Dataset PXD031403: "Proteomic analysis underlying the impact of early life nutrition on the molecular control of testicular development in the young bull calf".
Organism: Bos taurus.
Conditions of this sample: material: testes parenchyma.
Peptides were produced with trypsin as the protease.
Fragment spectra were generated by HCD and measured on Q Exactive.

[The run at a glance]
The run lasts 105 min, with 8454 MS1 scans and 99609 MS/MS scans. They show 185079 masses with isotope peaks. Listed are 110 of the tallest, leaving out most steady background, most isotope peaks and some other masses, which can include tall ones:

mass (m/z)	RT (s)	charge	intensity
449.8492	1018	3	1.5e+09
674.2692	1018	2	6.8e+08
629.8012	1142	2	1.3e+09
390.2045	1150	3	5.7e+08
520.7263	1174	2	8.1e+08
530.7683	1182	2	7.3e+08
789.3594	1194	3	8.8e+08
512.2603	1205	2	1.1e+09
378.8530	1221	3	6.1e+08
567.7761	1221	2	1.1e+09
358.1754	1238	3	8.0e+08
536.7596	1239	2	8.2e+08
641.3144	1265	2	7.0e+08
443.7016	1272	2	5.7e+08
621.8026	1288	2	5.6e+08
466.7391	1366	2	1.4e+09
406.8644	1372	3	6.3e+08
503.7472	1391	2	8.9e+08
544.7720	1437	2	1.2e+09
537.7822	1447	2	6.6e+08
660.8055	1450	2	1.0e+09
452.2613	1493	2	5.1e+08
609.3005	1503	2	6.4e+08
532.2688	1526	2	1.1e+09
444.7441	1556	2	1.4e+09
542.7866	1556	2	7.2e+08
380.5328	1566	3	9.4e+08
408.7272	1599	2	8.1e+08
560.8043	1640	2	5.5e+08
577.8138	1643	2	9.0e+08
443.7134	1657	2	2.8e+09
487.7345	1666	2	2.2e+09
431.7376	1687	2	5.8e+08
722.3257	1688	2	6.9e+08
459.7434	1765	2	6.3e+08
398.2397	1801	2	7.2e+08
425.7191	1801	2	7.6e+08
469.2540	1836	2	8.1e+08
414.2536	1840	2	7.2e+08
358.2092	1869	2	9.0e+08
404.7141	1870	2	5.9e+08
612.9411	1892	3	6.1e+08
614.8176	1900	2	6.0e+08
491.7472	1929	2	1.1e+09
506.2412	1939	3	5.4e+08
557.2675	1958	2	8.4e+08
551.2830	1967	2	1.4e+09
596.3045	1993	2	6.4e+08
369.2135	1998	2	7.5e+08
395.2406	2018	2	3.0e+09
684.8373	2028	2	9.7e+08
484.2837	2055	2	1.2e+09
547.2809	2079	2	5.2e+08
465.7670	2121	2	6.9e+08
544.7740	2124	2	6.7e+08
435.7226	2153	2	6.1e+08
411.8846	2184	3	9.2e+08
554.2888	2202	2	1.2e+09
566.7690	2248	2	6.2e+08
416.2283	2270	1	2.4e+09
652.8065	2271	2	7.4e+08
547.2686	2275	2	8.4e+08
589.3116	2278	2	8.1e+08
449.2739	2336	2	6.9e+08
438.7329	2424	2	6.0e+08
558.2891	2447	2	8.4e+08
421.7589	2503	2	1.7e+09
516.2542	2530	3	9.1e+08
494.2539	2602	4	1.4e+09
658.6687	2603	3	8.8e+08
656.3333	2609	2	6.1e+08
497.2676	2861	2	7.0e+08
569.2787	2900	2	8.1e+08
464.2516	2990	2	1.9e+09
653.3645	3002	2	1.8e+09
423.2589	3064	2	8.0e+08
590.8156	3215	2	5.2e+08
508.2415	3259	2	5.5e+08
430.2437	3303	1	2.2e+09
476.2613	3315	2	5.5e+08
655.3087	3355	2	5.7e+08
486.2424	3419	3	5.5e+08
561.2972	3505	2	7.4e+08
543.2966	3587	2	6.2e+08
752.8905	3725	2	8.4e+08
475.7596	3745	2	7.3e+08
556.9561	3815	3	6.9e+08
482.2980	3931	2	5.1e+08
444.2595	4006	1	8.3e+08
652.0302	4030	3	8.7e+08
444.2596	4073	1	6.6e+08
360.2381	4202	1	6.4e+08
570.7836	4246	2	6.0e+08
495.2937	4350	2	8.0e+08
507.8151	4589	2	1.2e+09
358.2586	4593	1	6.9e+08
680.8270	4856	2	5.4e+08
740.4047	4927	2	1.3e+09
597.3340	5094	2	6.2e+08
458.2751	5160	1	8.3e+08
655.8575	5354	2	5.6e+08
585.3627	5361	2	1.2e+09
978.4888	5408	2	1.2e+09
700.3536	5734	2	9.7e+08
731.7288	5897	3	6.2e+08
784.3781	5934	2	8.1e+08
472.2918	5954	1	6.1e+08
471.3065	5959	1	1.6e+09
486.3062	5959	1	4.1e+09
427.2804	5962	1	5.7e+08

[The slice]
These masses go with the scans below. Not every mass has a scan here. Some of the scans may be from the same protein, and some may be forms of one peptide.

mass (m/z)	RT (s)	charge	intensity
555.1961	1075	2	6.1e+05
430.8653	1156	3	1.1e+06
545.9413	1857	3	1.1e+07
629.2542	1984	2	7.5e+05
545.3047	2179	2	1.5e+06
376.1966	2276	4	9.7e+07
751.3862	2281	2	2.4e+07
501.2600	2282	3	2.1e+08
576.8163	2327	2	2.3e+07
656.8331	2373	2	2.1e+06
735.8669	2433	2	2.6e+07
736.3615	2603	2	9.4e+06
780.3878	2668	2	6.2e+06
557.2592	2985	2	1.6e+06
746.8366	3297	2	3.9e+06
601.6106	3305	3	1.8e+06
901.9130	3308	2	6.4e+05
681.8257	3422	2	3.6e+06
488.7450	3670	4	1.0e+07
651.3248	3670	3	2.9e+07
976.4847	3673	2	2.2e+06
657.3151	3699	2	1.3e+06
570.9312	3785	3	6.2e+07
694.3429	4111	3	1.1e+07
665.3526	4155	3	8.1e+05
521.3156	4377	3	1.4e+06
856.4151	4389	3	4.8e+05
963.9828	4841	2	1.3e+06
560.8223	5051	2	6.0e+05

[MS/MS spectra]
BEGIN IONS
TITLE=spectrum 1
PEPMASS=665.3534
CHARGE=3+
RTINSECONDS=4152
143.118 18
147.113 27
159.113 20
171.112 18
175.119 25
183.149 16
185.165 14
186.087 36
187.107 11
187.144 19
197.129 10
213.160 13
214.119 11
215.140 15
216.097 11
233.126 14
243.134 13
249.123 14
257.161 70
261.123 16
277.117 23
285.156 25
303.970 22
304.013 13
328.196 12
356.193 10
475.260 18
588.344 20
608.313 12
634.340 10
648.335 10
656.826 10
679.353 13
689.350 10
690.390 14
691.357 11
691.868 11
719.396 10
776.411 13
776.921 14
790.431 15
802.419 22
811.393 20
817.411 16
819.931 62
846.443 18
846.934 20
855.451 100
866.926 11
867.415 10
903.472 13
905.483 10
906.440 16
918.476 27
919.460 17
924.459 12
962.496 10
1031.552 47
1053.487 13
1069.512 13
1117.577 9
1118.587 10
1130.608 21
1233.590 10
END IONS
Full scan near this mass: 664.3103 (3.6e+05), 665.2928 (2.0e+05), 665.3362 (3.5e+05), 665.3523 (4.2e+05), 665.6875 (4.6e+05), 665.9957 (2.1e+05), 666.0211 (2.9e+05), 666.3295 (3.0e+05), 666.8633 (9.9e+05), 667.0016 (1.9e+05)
Best match: AGGVASGLNHVLTNDLTAQR
How sure: high
Other possibilities: none found
From: Scinderin (SCIN, Q28046)
Marked peaks:
855.451  y16²⁺
257.161  a4
819.931  y15²⁺
1031.552  y9
186.087  b3
918.476  y8
285.156  b4
175.119  y1
802.419  b17-NH3²⁺
1130.608  y10
588.344  y5
846.934  y16-NH3²⁺
187.144  int. LT-CO
475.260  y4
846.443  b18²⁺
171.112  int. VA
143.118  int. VA-CO
817.411  y7
215.140  int. LT
185.165  int. VL-CO
213.160  int. VL
776.411  y14²⁺
328.196  a5
214.119  int. GGV
216.097  int. TN
691.357  y12²⁺
197.129  int. LT-H2O
634.340  y11²⁺
356.193  b5

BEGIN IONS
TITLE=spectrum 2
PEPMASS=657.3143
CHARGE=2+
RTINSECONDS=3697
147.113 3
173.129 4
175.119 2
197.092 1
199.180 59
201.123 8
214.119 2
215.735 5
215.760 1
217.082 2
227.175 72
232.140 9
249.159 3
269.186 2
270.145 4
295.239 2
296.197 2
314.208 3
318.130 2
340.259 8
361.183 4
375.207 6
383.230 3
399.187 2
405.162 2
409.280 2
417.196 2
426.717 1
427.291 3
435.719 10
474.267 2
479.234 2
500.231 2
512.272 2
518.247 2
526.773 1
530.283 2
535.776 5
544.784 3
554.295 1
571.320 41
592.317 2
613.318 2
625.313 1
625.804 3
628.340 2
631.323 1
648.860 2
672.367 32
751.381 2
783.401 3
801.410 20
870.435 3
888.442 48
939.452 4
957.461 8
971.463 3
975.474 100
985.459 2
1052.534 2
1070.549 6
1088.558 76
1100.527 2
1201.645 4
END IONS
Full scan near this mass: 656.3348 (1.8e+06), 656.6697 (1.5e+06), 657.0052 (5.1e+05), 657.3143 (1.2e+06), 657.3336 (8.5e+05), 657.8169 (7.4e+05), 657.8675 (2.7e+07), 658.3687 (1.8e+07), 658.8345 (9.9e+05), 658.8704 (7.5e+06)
Best match: VNEGYSWTMVK
How sure: fairly high
Other possibilities: none found
From: Family with sequence similarity 151 member B (FAM151B, A0A3Q1N8K4)
Marked peaks:
971.463  y8
147.113  y1
751.381  y6
214.119  b2
197.092  b2-NH3
Probably co-isolated: LLLSSETPIEGR, charge 2, m/z 657.87; its peaks: y1 175.119, b2 227.175, y2 232.140, b3 340.259, y3 361.183, b4 427.291, y4 474.267, y5 571.320, y6 672.367, y7 801.410, y8 888.442, y9 975.474, y10 1088.558, y11 1201.645

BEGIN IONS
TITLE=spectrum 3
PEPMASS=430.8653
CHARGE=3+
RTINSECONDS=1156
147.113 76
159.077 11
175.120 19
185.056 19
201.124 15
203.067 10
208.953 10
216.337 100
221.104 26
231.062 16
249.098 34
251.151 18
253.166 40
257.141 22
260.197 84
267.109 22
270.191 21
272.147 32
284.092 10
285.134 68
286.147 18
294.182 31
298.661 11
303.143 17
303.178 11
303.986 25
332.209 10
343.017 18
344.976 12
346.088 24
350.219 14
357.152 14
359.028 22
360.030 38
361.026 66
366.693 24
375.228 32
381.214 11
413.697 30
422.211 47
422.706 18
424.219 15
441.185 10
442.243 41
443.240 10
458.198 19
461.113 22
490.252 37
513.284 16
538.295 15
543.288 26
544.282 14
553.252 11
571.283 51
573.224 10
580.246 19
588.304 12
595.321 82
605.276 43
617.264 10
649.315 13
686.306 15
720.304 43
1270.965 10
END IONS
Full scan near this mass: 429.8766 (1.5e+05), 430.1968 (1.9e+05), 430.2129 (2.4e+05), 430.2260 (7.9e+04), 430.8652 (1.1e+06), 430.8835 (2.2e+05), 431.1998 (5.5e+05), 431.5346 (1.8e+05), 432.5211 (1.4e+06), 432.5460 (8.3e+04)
Best match: LRDGEDDDDIK
How sure: high
Other possibilities: none found
From: Scinderin (SCIN, Q28046)
Marked peaks:
260.197  y2
147.113  y1
571.283  b5
605.276  y5
720.304  y6
442.243  b4
253.166  b2-NH3
490.252  y4
375.228  y3
543.288  a5
346.088  int. DDD
461.113  int. DDDD
270.191  b2
458.198  int. RDGE
580.246  y10-H2O²⁺
286.147  b5²⁺
303.143  y5²⁺
686.306  b6

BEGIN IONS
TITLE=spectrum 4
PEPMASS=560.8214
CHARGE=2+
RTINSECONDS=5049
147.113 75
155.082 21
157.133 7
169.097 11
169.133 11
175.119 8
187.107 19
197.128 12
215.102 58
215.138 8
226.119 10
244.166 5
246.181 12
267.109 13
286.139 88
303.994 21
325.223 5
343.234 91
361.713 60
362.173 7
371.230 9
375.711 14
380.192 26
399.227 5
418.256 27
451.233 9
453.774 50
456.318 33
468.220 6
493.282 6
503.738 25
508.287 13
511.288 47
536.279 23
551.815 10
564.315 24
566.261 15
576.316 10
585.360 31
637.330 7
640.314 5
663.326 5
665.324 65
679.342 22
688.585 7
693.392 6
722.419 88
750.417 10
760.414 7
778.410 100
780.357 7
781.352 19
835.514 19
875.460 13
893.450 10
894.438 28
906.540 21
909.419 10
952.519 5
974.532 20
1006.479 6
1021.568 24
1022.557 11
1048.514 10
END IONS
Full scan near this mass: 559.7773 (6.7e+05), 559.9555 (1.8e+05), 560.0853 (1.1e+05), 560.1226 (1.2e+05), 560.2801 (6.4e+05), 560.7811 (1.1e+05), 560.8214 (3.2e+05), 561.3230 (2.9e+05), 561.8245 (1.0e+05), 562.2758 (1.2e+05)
Best match: VDALHEIPVK
How sure: high
Other possibilities: none found
From: Insulin-like growth factor-binding protein 7 (IGFBP7, F1MPP2)
Marked peaks:
778.410  b7
343.234  y3
722.419  y6
286.139  b3
147.113  y1
665.324  b6
361.713  y6²⁺
215.102  b2
453.774  y8²⁺
511.288  y9²⁺
456.318  y4
585.360  y5
418.256  y7²⁺
380.192  int. LHE
1021.568  y9
536.279  b5
906.540  y8
974.532  b9
187.107  a2
508.287  a5
875.460  b8
267.109  int. HE
197.128  int. PV
246.181  y2
169.133  int. PV-CO
750.417  a7
551.815  parent-H2O²⁺
371.230  a4
451.233  int. ALHE
637.330  a6
325.223  y3-H2O
399.227  b4

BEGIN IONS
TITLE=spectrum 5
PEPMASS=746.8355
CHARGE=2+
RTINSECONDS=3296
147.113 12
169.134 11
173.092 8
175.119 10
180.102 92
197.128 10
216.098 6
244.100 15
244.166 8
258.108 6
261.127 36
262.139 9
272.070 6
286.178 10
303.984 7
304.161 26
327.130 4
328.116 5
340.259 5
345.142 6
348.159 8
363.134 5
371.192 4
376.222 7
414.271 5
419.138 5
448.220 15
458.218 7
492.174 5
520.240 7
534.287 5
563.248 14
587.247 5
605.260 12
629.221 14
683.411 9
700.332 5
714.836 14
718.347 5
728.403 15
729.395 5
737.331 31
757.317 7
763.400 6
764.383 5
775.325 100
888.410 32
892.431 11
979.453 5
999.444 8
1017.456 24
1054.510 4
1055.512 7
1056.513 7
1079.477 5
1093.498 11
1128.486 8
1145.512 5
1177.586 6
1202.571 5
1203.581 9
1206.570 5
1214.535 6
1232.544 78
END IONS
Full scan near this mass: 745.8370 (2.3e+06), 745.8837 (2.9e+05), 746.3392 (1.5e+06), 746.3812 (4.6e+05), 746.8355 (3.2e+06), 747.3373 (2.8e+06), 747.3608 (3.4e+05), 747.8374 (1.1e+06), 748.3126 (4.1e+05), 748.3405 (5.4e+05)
Best match: LM[+15.9949]SQELPDDWDK
How sure: high
Other possibilities: none found
From: Protein disulfide-isomerase (P4HB, P05307)
Marked peaks:
775.325  y6
1232.544  y10
261.127  b2
888.410  y7
1017.456  y8
448.220  y3
629.221  int. PDDWD
563.248  y4
714.836  parent-CH4SO²⁺
147.113  y1
605.260  b5
197.128  b2-CH4SO
262.139  y2
1128.486  y9-NH3
999.444  y8-H2O
348.159  b3
757.317  y6-H2O
1214.535  y10-H2O
345.142  int. SQE
216.098  int. SQ
258.108  int. QE
587.247  b5-H2O
363.134  int. M[+15.9949]SQ
328.116  int. PDD
700.332  b6-H2O
1145.512  y9
718.347  b6
492.174  int. M[+15.9949]SQE
371.192  int. QEL
327.130  int. SQE-H2O

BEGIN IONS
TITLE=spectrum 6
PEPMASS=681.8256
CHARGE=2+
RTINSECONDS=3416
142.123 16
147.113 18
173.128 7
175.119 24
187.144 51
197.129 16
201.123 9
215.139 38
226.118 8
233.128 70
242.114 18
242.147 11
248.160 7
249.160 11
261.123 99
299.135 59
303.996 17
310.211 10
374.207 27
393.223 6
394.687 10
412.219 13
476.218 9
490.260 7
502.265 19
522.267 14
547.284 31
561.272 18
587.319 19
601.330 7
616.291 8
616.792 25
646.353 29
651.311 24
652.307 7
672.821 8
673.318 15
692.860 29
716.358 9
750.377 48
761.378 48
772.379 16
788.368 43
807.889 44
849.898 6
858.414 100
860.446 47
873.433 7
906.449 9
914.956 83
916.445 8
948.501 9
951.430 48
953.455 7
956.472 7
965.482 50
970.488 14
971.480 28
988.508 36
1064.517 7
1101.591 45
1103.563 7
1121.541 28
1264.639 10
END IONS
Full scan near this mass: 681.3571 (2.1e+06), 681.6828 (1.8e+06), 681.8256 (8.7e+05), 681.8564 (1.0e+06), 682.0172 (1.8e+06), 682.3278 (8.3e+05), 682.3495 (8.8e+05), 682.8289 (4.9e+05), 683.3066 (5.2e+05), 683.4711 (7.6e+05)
Best match: [+42.0106]-AQGLYHEEFAR
How sure: high
Other possibilities: none found
From: Scinderin (SCIN, Q28046)
Marked peaks:
299.135  b3
951.430  y7
788.368  y6
1121.541  y9
616.792  y10-NH3²⁺
651.311  y5
175.119  y1
242.114  b2
561.272  y9²⁺
673.318  parent-NH3²⁺
522.267  y4
412.219  b4
394.687  y6²⁺
476.218  y7²⁺
672.821  parent-H2O²⁺
616.291  y10-H2O²⁺
1064.517  y8
393.223  y3

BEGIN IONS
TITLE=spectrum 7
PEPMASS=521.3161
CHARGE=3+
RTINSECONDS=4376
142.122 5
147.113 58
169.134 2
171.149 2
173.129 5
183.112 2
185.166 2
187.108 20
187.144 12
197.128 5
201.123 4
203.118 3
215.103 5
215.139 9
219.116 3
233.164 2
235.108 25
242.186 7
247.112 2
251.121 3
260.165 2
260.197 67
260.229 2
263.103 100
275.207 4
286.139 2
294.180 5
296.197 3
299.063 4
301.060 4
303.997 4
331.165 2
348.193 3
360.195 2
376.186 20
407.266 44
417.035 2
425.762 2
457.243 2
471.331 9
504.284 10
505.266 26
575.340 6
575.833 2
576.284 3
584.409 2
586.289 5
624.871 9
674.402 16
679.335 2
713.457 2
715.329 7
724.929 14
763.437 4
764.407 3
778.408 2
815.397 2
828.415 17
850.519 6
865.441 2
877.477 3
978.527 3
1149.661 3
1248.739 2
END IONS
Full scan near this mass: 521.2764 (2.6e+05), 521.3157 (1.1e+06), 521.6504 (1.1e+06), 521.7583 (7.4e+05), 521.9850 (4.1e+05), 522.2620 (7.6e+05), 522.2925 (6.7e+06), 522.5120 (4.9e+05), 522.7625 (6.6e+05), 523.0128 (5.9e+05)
Best match: ITVVDALHEIPVKK
How sure: high
Other possibilities: none found
From: Insulin-like growth factor-binding protein 7 (IGFBP7, F1MPP2)
Marked peaks:
147.113  y1
674.402  y12²⁺
724.929  y13²⁺
187.144  a2
471.331  y4
624.871  y11²⁺
215.139  b2
575.340  y10²⁺
850.519  y7
197.128  b2-H2O
275.207  y2
978.527  b9
296.197  b3-H2O
1149.661  y10
713.457  y6
425.762  y7²⁺
584.409  y5
286.139  int. VDA
1248.739  y11
Probably co-isolated: DVIEEYFK, charge 2, m/z 521.76; its peaks: b2 215.103, y2 294.180, y3 457.243, y4 586.289, y5 715.329, y6 828.415

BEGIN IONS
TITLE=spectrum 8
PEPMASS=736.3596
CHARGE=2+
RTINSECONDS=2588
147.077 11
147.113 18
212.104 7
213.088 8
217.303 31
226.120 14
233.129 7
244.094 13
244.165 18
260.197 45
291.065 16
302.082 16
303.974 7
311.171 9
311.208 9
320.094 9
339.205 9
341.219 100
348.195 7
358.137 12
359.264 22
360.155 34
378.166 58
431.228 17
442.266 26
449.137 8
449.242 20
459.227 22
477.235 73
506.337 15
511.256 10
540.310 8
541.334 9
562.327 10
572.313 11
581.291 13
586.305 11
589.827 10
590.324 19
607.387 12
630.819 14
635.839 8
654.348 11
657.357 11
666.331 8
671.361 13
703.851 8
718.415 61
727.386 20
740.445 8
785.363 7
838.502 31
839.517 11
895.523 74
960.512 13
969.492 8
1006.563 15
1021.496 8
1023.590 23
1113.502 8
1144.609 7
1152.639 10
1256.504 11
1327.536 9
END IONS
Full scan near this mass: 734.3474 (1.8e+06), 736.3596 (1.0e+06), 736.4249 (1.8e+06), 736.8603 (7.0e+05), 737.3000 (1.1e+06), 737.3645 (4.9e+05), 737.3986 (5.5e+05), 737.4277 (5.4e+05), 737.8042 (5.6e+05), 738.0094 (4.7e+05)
Best match: no reliable match

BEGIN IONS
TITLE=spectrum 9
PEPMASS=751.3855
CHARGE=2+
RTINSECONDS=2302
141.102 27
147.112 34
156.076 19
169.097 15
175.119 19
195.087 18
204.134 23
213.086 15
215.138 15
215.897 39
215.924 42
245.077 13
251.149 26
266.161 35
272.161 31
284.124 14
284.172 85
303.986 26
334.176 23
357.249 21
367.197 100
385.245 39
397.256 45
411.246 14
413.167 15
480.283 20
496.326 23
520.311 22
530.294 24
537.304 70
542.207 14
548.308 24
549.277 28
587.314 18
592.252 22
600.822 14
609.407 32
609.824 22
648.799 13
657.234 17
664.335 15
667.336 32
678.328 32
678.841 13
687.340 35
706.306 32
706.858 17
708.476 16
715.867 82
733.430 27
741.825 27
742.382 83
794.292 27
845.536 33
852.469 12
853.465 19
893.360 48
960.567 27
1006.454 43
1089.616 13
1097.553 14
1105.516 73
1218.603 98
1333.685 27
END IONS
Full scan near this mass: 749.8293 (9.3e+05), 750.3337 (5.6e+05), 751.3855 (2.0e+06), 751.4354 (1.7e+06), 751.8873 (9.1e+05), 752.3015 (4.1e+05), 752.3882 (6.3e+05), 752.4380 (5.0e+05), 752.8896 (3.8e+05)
Best match: APDEEDHVLVLHK
How sure: high
Other possibilities: none found
From: Protein disulfide-isomerase (P4HB, P05307)
Marked peaks:
1218.603  b11
284.172  y2
742.382  parent-H2O²⁺
715.867  y12²⁺
1105.516  b10
893.360  b8
397.256  y3
1006.454  b9
266.161  y2-H2O
147.112  y1
845.536  y7
609.407  y5
667.336  y11²⁺
678.328  b12²⁺
1333.685  y11
794.292  b7
141.102  a2
960.567  y8
251.149  int. LH
496.326  y4
609.824  y10²⁺
657.234  b6
706.858  y12-H2O²⁺
708.476  y6
213.086  int. PD
169.097  b2
413.167  b4
600.822  y10-H2O²⁺
542.207  b5
284.124  b3
245.077  int. DE
1089.616  y9

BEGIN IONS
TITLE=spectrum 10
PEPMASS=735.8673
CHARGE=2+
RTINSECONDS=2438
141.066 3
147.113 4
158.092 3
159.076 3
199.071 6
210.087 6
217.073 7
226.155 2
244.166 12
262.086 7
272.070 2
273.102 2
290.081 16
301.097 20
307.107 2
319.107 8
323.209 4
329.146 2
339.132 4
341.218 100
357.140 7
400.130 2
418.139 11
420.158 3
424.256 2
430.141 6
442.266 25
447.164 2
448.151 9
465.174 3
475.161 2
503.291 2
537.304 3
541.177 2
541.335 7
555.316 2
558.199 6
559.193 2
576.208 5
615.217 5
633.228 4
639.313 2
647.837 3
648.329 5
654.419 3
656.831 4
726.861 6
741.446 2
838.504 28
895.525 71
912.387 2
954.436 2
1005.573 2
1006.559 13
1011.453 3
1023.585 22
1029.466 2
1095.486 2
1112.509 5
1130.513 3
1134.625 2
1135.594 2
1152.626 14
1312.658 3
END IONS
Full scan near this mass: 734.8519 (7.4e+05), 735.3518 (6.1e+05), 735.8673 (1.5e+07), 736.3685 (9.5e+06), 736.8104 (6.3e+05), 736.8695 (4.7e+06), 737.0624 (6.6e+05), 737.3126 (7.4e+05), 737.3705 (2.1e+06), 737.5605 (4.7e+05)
Best match: GTC[+57.0215]EQGPSIVTPPK
How sure: high
Other possibilities: none found
From: Insulin-like growth factor-binding protein 7 (IGFBP7, F1MPP2)
Marked peaks:
341.218  y3
895.525  y9
838.504  y8
442.266  y4
1023.585  y10
301.097  b3-H2O
290.081  int. C[+57.0215]E
1152.626  y11
1006.559  y10-NH3
244.166  y2
418.139  int. C[+57.0215]EQ
448.151  b4
319.107  b3
541.335  y5
262.086  int. TC[+57.0215]
726.861  parent-H2O²⁺
558.199  b5-H2O
430.141  b4-H2O
1112.509  b11-H2O
615.217  b6-H2O
576.208  b5
323.209  y3-H2O
633.228  b6
147.113  y1
656.831  y12²⁺
420.158  a4
1130.513  b11
141.066  b2-H2O
1011.453  b10-H2O
159.076  b2
654.419  y6
1312.658  y12
400.130  int. C[+57.0215]EQ-H2O
424.256  y4-H2O
1005.573  y10-H2O
912.387  b9-H2O
226.155  y2-H2O
741.446  y7
475.161  int. C[+57.0215]EQG
272.070  int. C[+57.0215]E-H2O
1029.466  b10
1134.625  y11-H2O
503.291  y10-H2O²⁺
1135.594  y11-NH3

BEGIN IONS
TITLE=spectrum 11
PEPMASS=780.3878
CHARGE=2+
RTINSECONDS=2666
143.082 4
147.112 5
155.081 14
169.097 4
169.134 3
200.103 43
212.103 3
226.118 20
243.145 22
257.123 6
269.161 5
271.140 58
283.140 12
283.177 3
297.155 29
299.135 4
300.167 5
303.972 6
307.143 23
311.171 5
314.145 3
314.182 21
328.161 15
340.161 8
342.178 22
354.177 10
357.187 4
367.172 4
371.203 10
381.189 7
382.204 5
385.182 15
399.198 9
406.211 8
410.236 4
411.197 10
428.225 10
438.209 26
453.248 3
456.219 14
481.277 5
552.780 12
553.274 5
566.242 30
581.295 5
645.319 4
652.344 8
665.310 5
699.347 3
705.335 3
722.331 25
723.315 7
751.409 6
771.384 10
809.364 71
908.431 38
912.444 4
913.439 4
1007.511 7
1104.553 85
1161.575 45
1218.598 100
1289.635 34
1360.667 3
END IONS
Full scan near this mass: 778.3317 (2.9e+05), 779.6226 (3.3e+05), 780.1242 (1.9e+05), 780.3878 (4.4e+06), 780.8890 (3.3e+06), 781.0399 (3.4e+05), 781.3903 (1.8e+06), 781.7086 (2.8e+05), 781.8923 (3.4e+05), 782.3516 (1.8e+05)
Best match: AGAAAGGPVVSGVC[+57.0215]VC[+57.0215]K
How sure: high
Other possibilities: none found
From: Insulin-like growth factor-binding protein 7 (IGFBP7, F1MPP2)
Marked peaks:
1218.598  y12
1104.553  y10
809.364  y7
271.140  b4
1161.575  y11
200.103  b3
908.431  y8
1289.635  y13
566.242  y4
438.209  b7-H2O
722.331  y6
307.143  y2
342.178  b5
243.145  a4
314.182  a5
155.081  int. GP
456.219  b7
283.140  int. AGGP
552.780  y10²⁺
371.203  a6
771.384  parent-H2O²⁺
428.225  a7
399.198  b6
652.344  b9
406.211  y3
381.189  b6-H2O
751.409  b10
257.123  int. AAGG
147.112  y1
553.274  b8
665.310  y5
581.295  y11²⁺
311.171  int. GGPV
645.319  y13²⁺
143.082  int. AA
1360.667  y14
212.103  int. GGP

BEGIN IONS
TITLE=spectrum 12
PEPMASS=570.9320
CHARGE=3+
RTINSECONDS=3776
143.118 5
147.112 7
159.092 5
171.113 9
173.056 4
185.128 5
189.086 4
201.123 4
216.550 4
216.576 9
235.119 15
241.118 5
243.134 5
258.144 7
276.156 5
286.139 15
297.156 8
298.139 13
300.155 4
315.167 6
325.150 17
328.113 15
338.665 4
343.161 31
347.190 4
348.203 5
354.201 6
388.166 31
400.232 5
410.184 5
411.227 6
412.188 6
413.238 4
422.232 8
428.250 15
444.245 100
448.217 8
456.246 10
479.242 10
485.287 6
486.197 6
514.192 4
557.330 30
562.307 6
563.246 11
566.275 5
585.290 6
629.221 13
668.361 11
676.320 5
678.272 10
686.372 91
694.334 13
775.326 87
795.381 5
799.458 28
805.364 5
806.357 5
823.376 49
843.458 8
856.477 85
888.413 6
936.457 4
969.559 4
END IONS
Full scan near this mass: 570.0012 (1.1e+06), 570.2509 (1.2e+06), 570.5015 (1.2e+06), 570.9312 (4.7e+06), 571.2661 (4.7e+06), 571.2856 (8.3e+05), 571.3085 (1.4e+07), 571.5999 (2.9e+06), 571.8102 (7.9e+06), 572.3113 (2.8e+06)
Relative to scan 5, this peptide measures about 218.12 Da heavier. The peaks in common include that scan's y1, y3, y4, y6 and y7. Moved by the same mass: that scan's b2 to 479.242 (b4 here), b3 to 566.275 (b5 here), b5 to 823.376 (b7 here), b6 to 936.457 (b8 here).
Best match: PHLMSQELPDDWDK
How sure: high
Other possibilities: none found
From: Protein disulfide-isomerase (P4HB, P05307)
Marked peaks:
775.326  y6
823.376  b7
388.166  y6²⁺
235.119  b2
328.113  int. PDD
694.334  b6
629.221  int. PDDWD
563.246  y4
479.242  b4
678.272  y5
448.217  y3
147.112  y1
412.188  b7²⁺
888.413  y7
676.320  b6-H2O
566.275  b5
806.357  b7-NH3
348.203  b3
805.364  b7-H2O
159.092  W immonium
795.381  a7
514.192  int. PDDW
936.457  b8
338.665  b6-H2O²⁺

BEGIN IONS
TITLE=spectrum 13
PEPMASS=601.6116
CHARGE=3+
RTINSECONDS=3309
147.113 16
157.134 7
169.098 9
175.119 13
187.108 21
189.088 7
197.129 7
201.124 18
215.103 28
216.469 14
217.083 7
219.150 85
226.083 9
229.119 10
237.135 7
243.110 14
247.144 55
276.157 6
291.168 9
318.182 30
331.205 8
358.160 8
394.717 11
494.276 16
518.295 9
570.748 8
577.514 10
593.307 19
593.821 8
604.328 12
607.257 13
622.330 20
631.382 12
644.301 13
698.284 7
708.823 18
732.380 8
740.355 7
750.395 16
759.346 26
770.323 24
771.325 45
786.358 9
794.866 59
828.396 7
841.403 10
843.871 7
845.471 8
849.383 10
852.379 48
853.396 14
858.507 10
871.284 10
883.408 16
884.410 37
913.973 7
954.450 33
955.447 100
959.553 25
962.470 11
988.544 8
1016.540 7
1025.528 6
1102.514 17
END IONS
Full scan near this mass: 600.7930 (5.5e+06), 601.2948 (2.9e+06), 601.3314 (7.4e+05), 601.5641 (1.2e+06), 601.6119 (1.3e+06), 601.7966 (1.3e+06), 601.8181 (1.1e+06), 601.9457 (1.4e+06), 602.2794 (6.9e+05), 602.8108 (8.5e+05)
Best match: VDATEESDLAQQYGVR plus a sodium ion in place of a proton (+21.982 Da), site not determined
How sure: fairly high
Other possibilities: none found
From: Protein disulfide-isomerase (P4HB, P05307)
Marked peaks:
794.866  y14²⁺
852.379  y15²⁺
215.103  b2
759.346  y13²⁺
187.108  a2
622.330  y5
708.823  y12²⁺
494.276  y4
750.395  y6
175.119  y1
644.301  y11²⁺
786.358  y14-NH3²⁺
331.205  y3
843.871  y15-NH3²⁺

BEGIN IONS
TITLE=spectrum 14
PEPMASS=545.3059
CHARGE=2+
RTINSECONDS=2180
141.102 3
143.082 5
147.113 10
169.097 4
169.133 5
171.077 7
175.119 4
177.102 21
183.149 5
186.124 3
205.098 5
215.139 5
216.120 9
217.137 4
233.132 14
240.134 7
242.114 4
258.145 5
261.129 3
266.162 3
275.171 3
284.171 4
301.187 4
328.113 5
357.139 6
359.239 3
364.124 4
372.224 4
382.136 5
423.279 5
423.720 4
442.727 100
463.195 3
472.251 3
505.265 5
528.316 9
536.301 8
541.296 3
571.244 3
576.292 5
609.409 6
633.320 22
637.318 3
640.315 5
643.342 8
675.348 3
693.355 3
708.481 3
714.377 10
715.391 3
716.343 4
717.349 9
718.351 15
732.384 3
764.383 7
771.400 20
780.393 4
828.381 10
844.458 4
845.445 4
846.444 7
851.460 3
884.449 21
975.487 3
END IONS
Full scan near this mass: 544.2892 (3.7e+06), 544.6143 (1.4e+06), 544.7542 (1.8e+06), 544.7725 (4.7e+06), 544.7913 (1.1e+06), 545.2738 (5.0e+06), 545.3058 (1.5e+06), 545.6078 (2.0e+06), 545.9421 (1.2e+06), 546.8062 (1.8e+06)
Relative to scan 9, this peptide measures about 412.16 Da lighter. Recurring here: that scan's y1, y2, y5 and y6. Shifted by that mass, divided by the ion's charge: scan 9's b7 to 382.136 (b3 here), b10 to 693.355 (b6 here), b12²⁺ to 472.251 (b8²⁺ here).
Best match: EDHVLVLHK
How sure: fairly high
Other possibilities: none found
From: Protein disulfide-isomerase (P4HB, P05307)
Marked peaks:
147.113  y1
536.301  parent-H2O²⁺
609.409  y5
382.136  b3
423.279  y7²⁺
284.171  y2
364.124  b3-H2O
708.481  y6
693.355  b6
463.195  b4-H2O
675.348  b6-H2O
472.251  b8²⁺
266.162  y2-H2O

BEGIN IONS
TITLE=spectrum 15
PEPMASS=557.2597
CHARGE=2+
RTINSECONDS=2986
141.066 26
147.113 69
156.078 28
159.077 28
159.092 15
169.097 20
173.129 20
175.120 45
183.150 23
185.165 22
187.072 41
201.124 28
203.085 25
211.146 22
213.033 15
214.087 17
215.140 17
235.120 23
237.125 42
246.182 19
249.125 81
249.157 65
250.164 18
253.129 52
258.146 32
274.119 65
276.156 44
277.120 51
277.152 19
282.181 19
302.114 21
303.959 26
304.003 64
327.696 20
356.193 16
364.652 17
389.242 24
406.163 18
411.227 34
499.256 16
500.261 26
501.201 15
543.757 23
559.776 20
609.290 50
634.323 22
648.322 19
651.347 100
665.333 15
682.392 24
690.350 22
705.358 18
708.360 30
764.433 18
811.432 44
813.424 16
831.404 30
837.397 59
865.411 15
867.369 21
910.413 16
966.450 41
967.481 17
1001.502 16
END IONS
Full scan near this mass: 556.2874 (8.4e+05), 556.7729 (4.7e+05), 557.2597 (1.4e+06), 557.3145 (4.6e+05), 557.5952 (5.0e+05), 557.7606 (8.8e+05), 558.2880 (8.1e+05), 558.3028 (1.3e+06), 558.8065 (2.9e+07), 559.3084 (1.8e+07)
Best match: FEEVAFDEK
How sure: high
Other possibilities: none found
From: Protein disulfide-isomerase (P4HB, P05307)
Marked peaks:
249.125  a2
147.113  y1
837.397  y7
277.120  b2
609.290  y5
276.156  y2
966.450  y8
258.146  y2-H2O
708.360  y6
690.350  y6-H2O
406.163  b3

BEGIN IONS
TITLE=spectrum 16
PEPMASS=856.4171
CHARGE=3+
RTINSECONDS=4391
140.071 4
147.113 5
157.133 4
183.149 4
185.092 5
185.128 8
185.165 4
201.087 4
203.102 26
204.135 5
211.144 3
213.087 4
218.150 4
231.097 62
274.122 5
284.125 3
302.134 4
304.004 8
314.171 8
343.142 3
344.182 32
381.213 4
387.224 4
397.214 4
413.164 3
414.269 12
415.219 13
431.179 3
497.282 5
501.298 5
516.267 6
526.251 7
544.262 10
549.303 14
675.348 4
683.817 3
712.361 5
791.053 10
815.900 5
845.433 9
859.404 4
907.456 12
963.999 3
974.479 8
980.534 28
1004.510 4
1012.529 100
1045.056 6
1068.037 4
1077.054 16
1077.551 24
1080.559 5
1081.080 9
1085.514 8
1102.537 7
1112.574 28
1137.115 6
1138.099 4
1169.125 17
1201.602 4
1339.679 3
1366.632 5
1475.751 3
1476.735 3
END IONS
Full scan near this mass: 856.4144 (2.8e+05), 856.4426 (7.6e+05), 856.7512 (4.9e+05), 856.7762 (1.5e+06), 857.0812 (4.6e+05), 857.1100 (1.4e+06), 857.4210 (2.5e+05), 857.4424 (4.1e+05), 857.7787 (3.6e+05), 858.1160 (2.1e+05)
Best match: IC[+57.0215]SIYTQSGENLVQEGSEASPIGK
How sure: fairly high
Other possibilities: none found
From: LAS1 like ribosome biogenesis factor (LAS1L, A0AAA9SQQ3)
Marked peaks:
414.269  y4
845.433  y9
974.479  y10
1085.514  y11-NH3
1102.537  y11
501.298  y5
274.122  b2
204.135  y2
147.113  y1
1366.632  b12
1201.602  y12
343.142  b3-H2O
Probably co-isolated: TELAEPIAIRPTSETVM[+15.9949]YPAYAK, charge 3, m/z 856.44; its peaks: y2 218.150, b2 231.097, b3 344.182, y3 381.213, b4 415.219, b5 544.262, y5 549.303, y6 712.361, y7 859.404

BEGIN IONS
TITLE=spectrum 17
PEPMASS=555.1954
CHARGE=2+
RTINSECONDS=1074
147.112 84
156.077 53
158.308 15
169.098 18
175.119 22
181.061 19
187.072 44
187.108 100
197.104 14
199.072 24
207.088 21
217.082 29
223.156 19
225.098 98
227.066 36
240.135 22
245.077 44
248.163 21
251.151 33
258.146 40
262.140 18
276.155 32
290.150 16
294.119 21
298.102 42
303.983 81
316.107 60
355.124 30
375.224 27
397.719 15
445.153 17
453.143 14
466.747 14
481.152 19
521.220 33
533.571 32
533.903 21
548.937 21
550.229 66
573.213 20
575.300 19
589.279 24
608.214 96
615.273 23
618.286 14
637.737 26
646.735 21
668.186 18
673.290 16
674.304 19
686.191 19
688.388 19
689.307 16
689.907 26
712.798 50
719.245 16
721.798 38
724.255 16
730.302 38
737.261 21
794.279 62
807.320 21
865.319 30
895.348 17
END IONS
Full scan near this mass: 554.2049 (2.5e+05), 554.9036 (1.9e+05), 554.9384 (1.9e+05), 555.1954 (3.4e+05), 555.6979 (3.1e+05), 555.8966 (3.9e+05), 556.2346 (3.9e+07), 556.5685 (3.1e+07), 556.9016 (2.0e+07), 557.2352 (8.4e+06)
Best match: EDAGEYEC[+57.0215]H
How sure: high
Other possibilities: none found
From: Insulin-like growth factor-binding protein 7 (IGFBP7, F1MPP2)
Marked peaks:
608.214  y4
794.279  b7
316.107  y2
156.077  y1
245.077  b2
298.102  b3-H2O
227.066  b2-H2O
865.319  y7
355.124  b4-H2O
217.082  a2
737.261  y5
445.153  y3
719.245  y5-H2O
453.143  int. YEC[+57.0215]

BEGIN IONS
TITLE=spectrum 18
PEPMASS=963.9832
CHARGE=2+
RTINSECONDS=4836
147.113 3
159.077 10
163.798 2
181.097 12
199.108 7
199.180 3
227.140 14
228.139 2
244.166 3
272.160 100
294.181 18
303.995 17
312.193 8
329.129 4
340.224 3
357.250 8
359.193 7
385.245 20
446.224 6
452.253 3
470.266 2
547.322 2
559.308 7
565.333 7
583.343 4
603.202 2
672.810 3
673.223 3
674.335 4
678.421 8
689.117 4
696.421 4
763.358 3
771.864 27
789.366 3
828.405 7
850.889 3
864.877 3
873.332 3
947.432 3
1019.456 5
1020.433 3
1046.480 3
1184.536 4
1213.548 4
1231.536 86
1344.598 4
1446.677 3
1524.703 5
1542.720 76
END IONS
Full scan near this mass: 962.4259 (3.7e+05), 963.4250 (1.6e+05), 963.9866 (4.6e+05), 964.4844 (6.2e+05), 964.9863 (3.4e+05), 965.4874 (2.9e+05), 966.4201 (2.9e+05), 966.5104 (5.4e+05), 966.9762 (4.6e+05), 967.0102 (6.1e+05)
Best match: SALLPTIPDTEDDISPDK
How sure: high
Other possibilities: none found
From: Protein cereblon (CRBN, Q0P564)
Marked peaks:
272.160  b3
1231.536  y11
1542.720  y14
771.864  y14²⁺
385.245  b4
294.181  int. LPT-H2O
181.097  int. PT-H2O
159.077  b2
678.421  b7-H2O
312.193  int. LPT
357.250  a4
565.333  b6-H2O
199.108  int. PT
559.308  y5
359.193  y3
828.405  y15²⁺
446.224  y4
1524.703  y14-H2O
1019.456  y9
674.335  y6
583.343  b6
696.421  b7
244.166  a3
672.810  y12²⁺
147.113  y1
763.358  y14-NH3²⁺
789.366  y7

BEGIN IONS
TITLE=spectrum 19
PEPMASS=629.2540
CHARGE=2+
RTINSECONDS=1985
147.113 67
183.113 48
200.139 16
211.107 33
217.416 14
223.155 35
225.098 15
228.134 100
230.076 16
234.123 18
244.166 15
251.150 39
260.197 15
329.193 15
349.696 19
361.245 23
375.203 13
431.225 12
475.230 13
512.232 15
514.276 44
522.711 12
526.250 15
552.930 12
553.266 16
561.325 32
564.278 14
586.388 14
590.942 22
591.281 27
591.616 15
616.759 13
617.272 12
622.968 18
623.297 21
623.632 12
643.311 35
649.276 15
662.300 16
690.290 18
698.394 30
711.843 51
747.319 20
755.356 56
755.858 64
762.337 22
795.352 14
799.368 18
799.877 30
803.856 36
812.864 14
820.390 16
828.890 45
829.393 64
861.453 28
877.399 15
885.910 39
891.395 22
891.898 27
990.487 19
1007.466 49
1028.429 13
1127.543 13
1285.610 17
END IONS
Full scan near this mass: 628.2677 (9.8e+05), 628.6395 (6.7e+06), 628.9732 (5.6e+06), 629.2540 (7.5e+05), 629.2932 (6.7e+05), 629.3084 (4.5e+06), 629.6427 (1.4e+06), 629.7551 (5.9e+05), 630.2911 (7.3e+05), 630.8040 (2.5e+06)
Best match: NDNDSWDYTK
How sure: low
Other possibilities: none found
From: Heterogeneous nuclear ribonucleoprotein L-like (HNRPLL, Q08E28), if the peptide is right
Marked peaks:
147.113  y1
799.368  y6
230.076  b2
526.250  y4
1028.429  y8

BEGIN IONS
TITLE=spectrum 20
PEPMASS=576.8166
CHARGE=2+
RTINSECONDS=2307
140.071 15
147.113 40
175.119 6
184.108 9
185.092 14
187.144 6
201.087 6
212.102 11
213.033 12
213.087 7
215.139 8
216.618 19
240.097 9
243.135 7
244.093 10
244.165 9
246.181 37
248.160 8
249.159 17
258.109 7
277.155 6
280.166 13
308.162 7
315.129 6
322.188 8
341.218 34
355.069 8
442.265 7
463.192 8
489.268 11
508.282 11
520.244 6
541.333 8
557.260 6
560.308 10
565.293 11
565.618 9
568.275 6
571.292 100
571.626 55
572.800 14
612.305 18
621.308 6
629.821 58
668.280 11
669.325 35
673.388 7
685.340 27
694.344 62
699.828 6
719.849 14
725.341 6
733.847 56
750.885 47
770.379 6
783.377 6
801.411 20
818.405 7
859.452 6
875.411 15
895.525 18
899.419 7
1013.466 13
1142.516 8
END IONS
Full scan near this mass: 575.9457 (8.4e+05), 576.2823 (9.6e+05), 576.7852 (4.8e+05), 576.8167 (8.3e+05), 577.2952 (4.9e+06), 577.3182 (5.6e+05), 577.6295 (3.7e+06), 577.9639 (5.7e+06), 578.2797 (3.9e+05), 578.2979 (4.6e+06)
Compared with scan 10, the neutral mass is about 318.10 Da lighter. Shared peaks include scan 10's y1, y2, y3, y4, y5 and y9. Moved by the same mass: scan 10's b5 to 258.109 (b2 here), b6 to 315.129 (b3 here).
Best match: EQGPSIVTPPK
How sure: high
Other possibilities: none found
From: Insulin-like growth factor-binding protein 7 (IGFBP7, F1MPP2)
Marked peaks:
694.344  b7-NH3
147.113  y1
341.218  y3
895.525  y9
244.165  y2
240.097  b2-H2O
541.333  y5
442.265  y4
258.109  b2
315.129  b3

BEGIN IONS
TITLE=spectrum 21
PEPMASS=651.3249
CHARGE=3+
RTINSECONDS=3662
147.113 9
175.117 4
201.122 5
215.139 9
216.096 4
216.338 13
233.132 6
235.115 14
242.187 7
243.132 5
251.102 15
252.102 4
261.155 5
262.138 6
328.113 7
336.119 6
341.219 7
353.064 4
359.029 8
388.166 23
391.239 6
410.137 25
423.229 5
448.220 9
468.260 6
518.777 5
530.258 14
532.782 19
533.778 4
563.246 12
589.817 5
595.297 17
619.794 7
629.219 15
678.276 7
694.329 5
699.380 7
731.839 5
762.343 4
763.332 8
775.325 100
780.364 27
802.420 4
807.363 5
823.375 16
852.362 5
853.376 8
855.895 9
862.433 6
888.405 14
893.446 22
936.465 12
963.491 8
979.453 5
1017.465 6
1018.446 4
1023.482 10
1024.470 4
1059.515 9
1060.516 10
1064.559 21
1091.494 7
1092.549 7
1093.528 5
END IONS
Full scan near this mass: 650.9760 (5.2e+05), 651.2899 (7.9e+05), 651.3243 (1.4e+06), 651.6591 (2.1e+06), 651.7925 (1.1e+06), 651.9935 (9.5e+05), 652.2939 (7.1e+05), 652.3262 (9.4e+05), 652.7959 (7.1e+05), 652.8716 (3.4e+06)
Compared with scan 12, this peptide measures about 241.18 Da heavier. Recurring here: scan 12's y1, y3, y4, y5, y6, y6²⁺ and y7. Shifted by that mass, divided by the ion's charge: scan 12's b7 to 1064.559 (b9 here), b7²⁺ to 532.782 (b9²⁺ here).
Best match: IKPHLMSQELPDDWDK
How sure: high
Other possibilities: none found
From: Protein disulfide-isomerase (P4HB, P05307)
Marked peaks:
775.325  y6
388.166  y6²⁺
1064.559  b9
532.782  b9²⁺
629.219  int. PDDWD
888.405  y7
563.246  y4
147.113  y1
855.895  y14²⁺
448.220  y3
242.187  b2
678.276  y5
328.113  int. PDD
1017.465  y8
262.138  y2
468.260  b8²⁺
694.329  int. PHLMSQ
807.363  y13²⁺
216.096  y3-NH3²⁺
Probably co-isolated: IPETYPFNPPK, charge 2, m/z 651.84; its peaks: y3 341.219, y6 699.380, y8 963.491, b9 1059.515

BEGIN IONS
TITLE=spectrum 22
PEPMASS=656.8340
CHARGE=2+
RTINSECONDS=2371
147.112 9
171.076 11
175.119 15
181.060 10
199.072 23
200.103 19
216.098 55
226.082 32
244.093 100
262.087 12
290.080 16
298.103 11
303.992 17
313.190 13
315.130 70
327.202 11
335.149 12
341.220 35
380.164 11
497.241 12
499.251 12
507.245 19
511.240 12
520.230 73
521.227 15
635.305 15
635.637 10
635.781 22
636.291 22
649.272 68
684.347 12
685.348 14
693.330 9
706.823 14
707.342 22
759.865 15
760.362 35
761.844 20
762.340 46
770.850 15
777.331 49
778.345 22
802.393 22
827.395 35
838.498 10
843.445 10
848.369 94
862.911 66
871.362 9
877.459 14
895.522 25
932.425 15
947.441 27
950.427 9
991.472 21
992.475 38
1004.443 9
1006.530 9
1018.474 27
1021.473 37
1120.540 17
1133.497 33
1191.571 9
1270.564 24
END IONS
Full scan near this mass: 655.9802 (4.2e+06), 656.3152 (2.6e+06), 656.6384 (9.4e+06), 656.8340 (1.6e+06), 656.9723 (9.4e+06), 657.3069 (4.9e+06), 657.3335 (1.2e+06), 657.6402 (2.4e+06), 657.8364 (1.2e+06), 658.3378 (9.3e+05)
Best match: C[+57.0215]EQGPSIVTPPK
How sure: low
Other possibilities: none found
From: Insulin-like growth factor-binding protein 7 (IGFBP7, F1MPP2), if the peptide is right
Marked peaks:
341.220  y3
895.522  y9
290.080  b2
262.087  a2
838.498  y8
147.112  y1

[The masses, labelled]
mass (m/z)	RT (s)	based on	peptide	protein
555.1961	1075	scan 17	EDAGEYEC[+57.0215]H	IGFBP7
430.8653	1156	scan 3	LRDGEDDDDIK	SCIN
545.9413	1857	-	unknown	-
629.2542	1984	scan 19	NDNDSWDYTK (uncertain)	HNRPLL, if the peptide is right
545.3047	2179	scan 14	EDHVLVLHK	P4HB
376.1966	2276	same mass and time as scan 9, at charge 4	APDEEDHVLVLHK	P4HB
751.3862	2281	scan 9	APDEEDHVLVLHK	P4HB
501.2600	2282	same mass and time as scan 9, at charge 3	APDEEDHVLVLHK	P4HB
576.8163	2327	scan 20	EQGPSIVTPPK	IGFBP7
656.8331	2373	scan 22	C[+57.0215]EQGPSIVTPPK (only a guess)	IGFBP7, if the peptide is right
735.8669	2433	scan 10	GTC[+57.0215]EQGPSIVTPPK	IGFBP7
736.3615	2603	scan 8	unknown	-
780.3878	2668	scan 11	AGAAAGGPVVSGVC[+57.0215]VC[+57.0215]K	IGFBP7
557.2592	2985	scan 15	FEEVAFDEK	P4HB
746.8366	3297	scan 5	LM[+15.9949]SQELPDDWDK	P4HB
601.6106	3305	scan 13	VDATEESDLAQQYGVR with a sodium ion in place of a proton (+21.982 Da); the site is not settled	P4HB
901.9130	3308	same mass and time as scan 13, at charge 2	VDATEESDLAQQYGVR with a sodium ion in place of a proton (+21.982 Da) (unlocalised)	P4HB
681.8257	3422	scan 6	[+42.0106]-AQGLYHEEFAR	SCIN
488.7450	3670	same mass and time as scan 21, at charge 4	IKPHLMSQELPDDWDK	P4HB
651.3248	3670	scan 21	IKPHLMSQELPDDWDK	P4HB
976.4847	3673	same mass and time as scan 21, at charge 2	IKPHLMSQELPDDWDK	P4HB
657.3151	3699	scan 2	VNEGYSWTMVK	FAM151B
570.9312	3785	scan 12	PHLMSQELPDDWDK	P4HB
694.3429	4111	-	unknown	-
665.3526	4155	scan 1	AGGVASGLNHVLTNDLTAQR	SCIN
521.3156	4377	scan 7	ITVVDALHEIPVKK	IGFBP7
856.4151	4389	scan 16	IC[+57.0215]SIYTQSGENLVQEGSEASPIGK	LAS1L
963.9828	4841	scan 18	SALLPTIPDTEDDISPDK	CRBN
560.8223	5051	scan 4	VDALHEIPVK	IGFBP7

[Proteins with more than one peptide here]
- Scans 1, 3 and 6: 3 peptides of Scinderin (SCIN, Q28046). These scans cover residues 2-12, 119-138 and 230-240 of its 715 residues.
- Scans 4, 7, 10, 11, 17 and 20: 6 peptides of Insulin-like growth factor-binding protein 7 (IGFBP7, F1MPP2). These scans cover residues 98-114, 154-167, 241-249 and 263-276 of its 282 residues. Scan 22 may belong here too.
- Scans 5, 9, 12, 13, 14, 15 and 21: 7 peptides of Protein disulfide-isomerase (P4HB, P05307). These scans cover residues 21-33, 84-99, 353-368 and 379-387 of its 510 residues.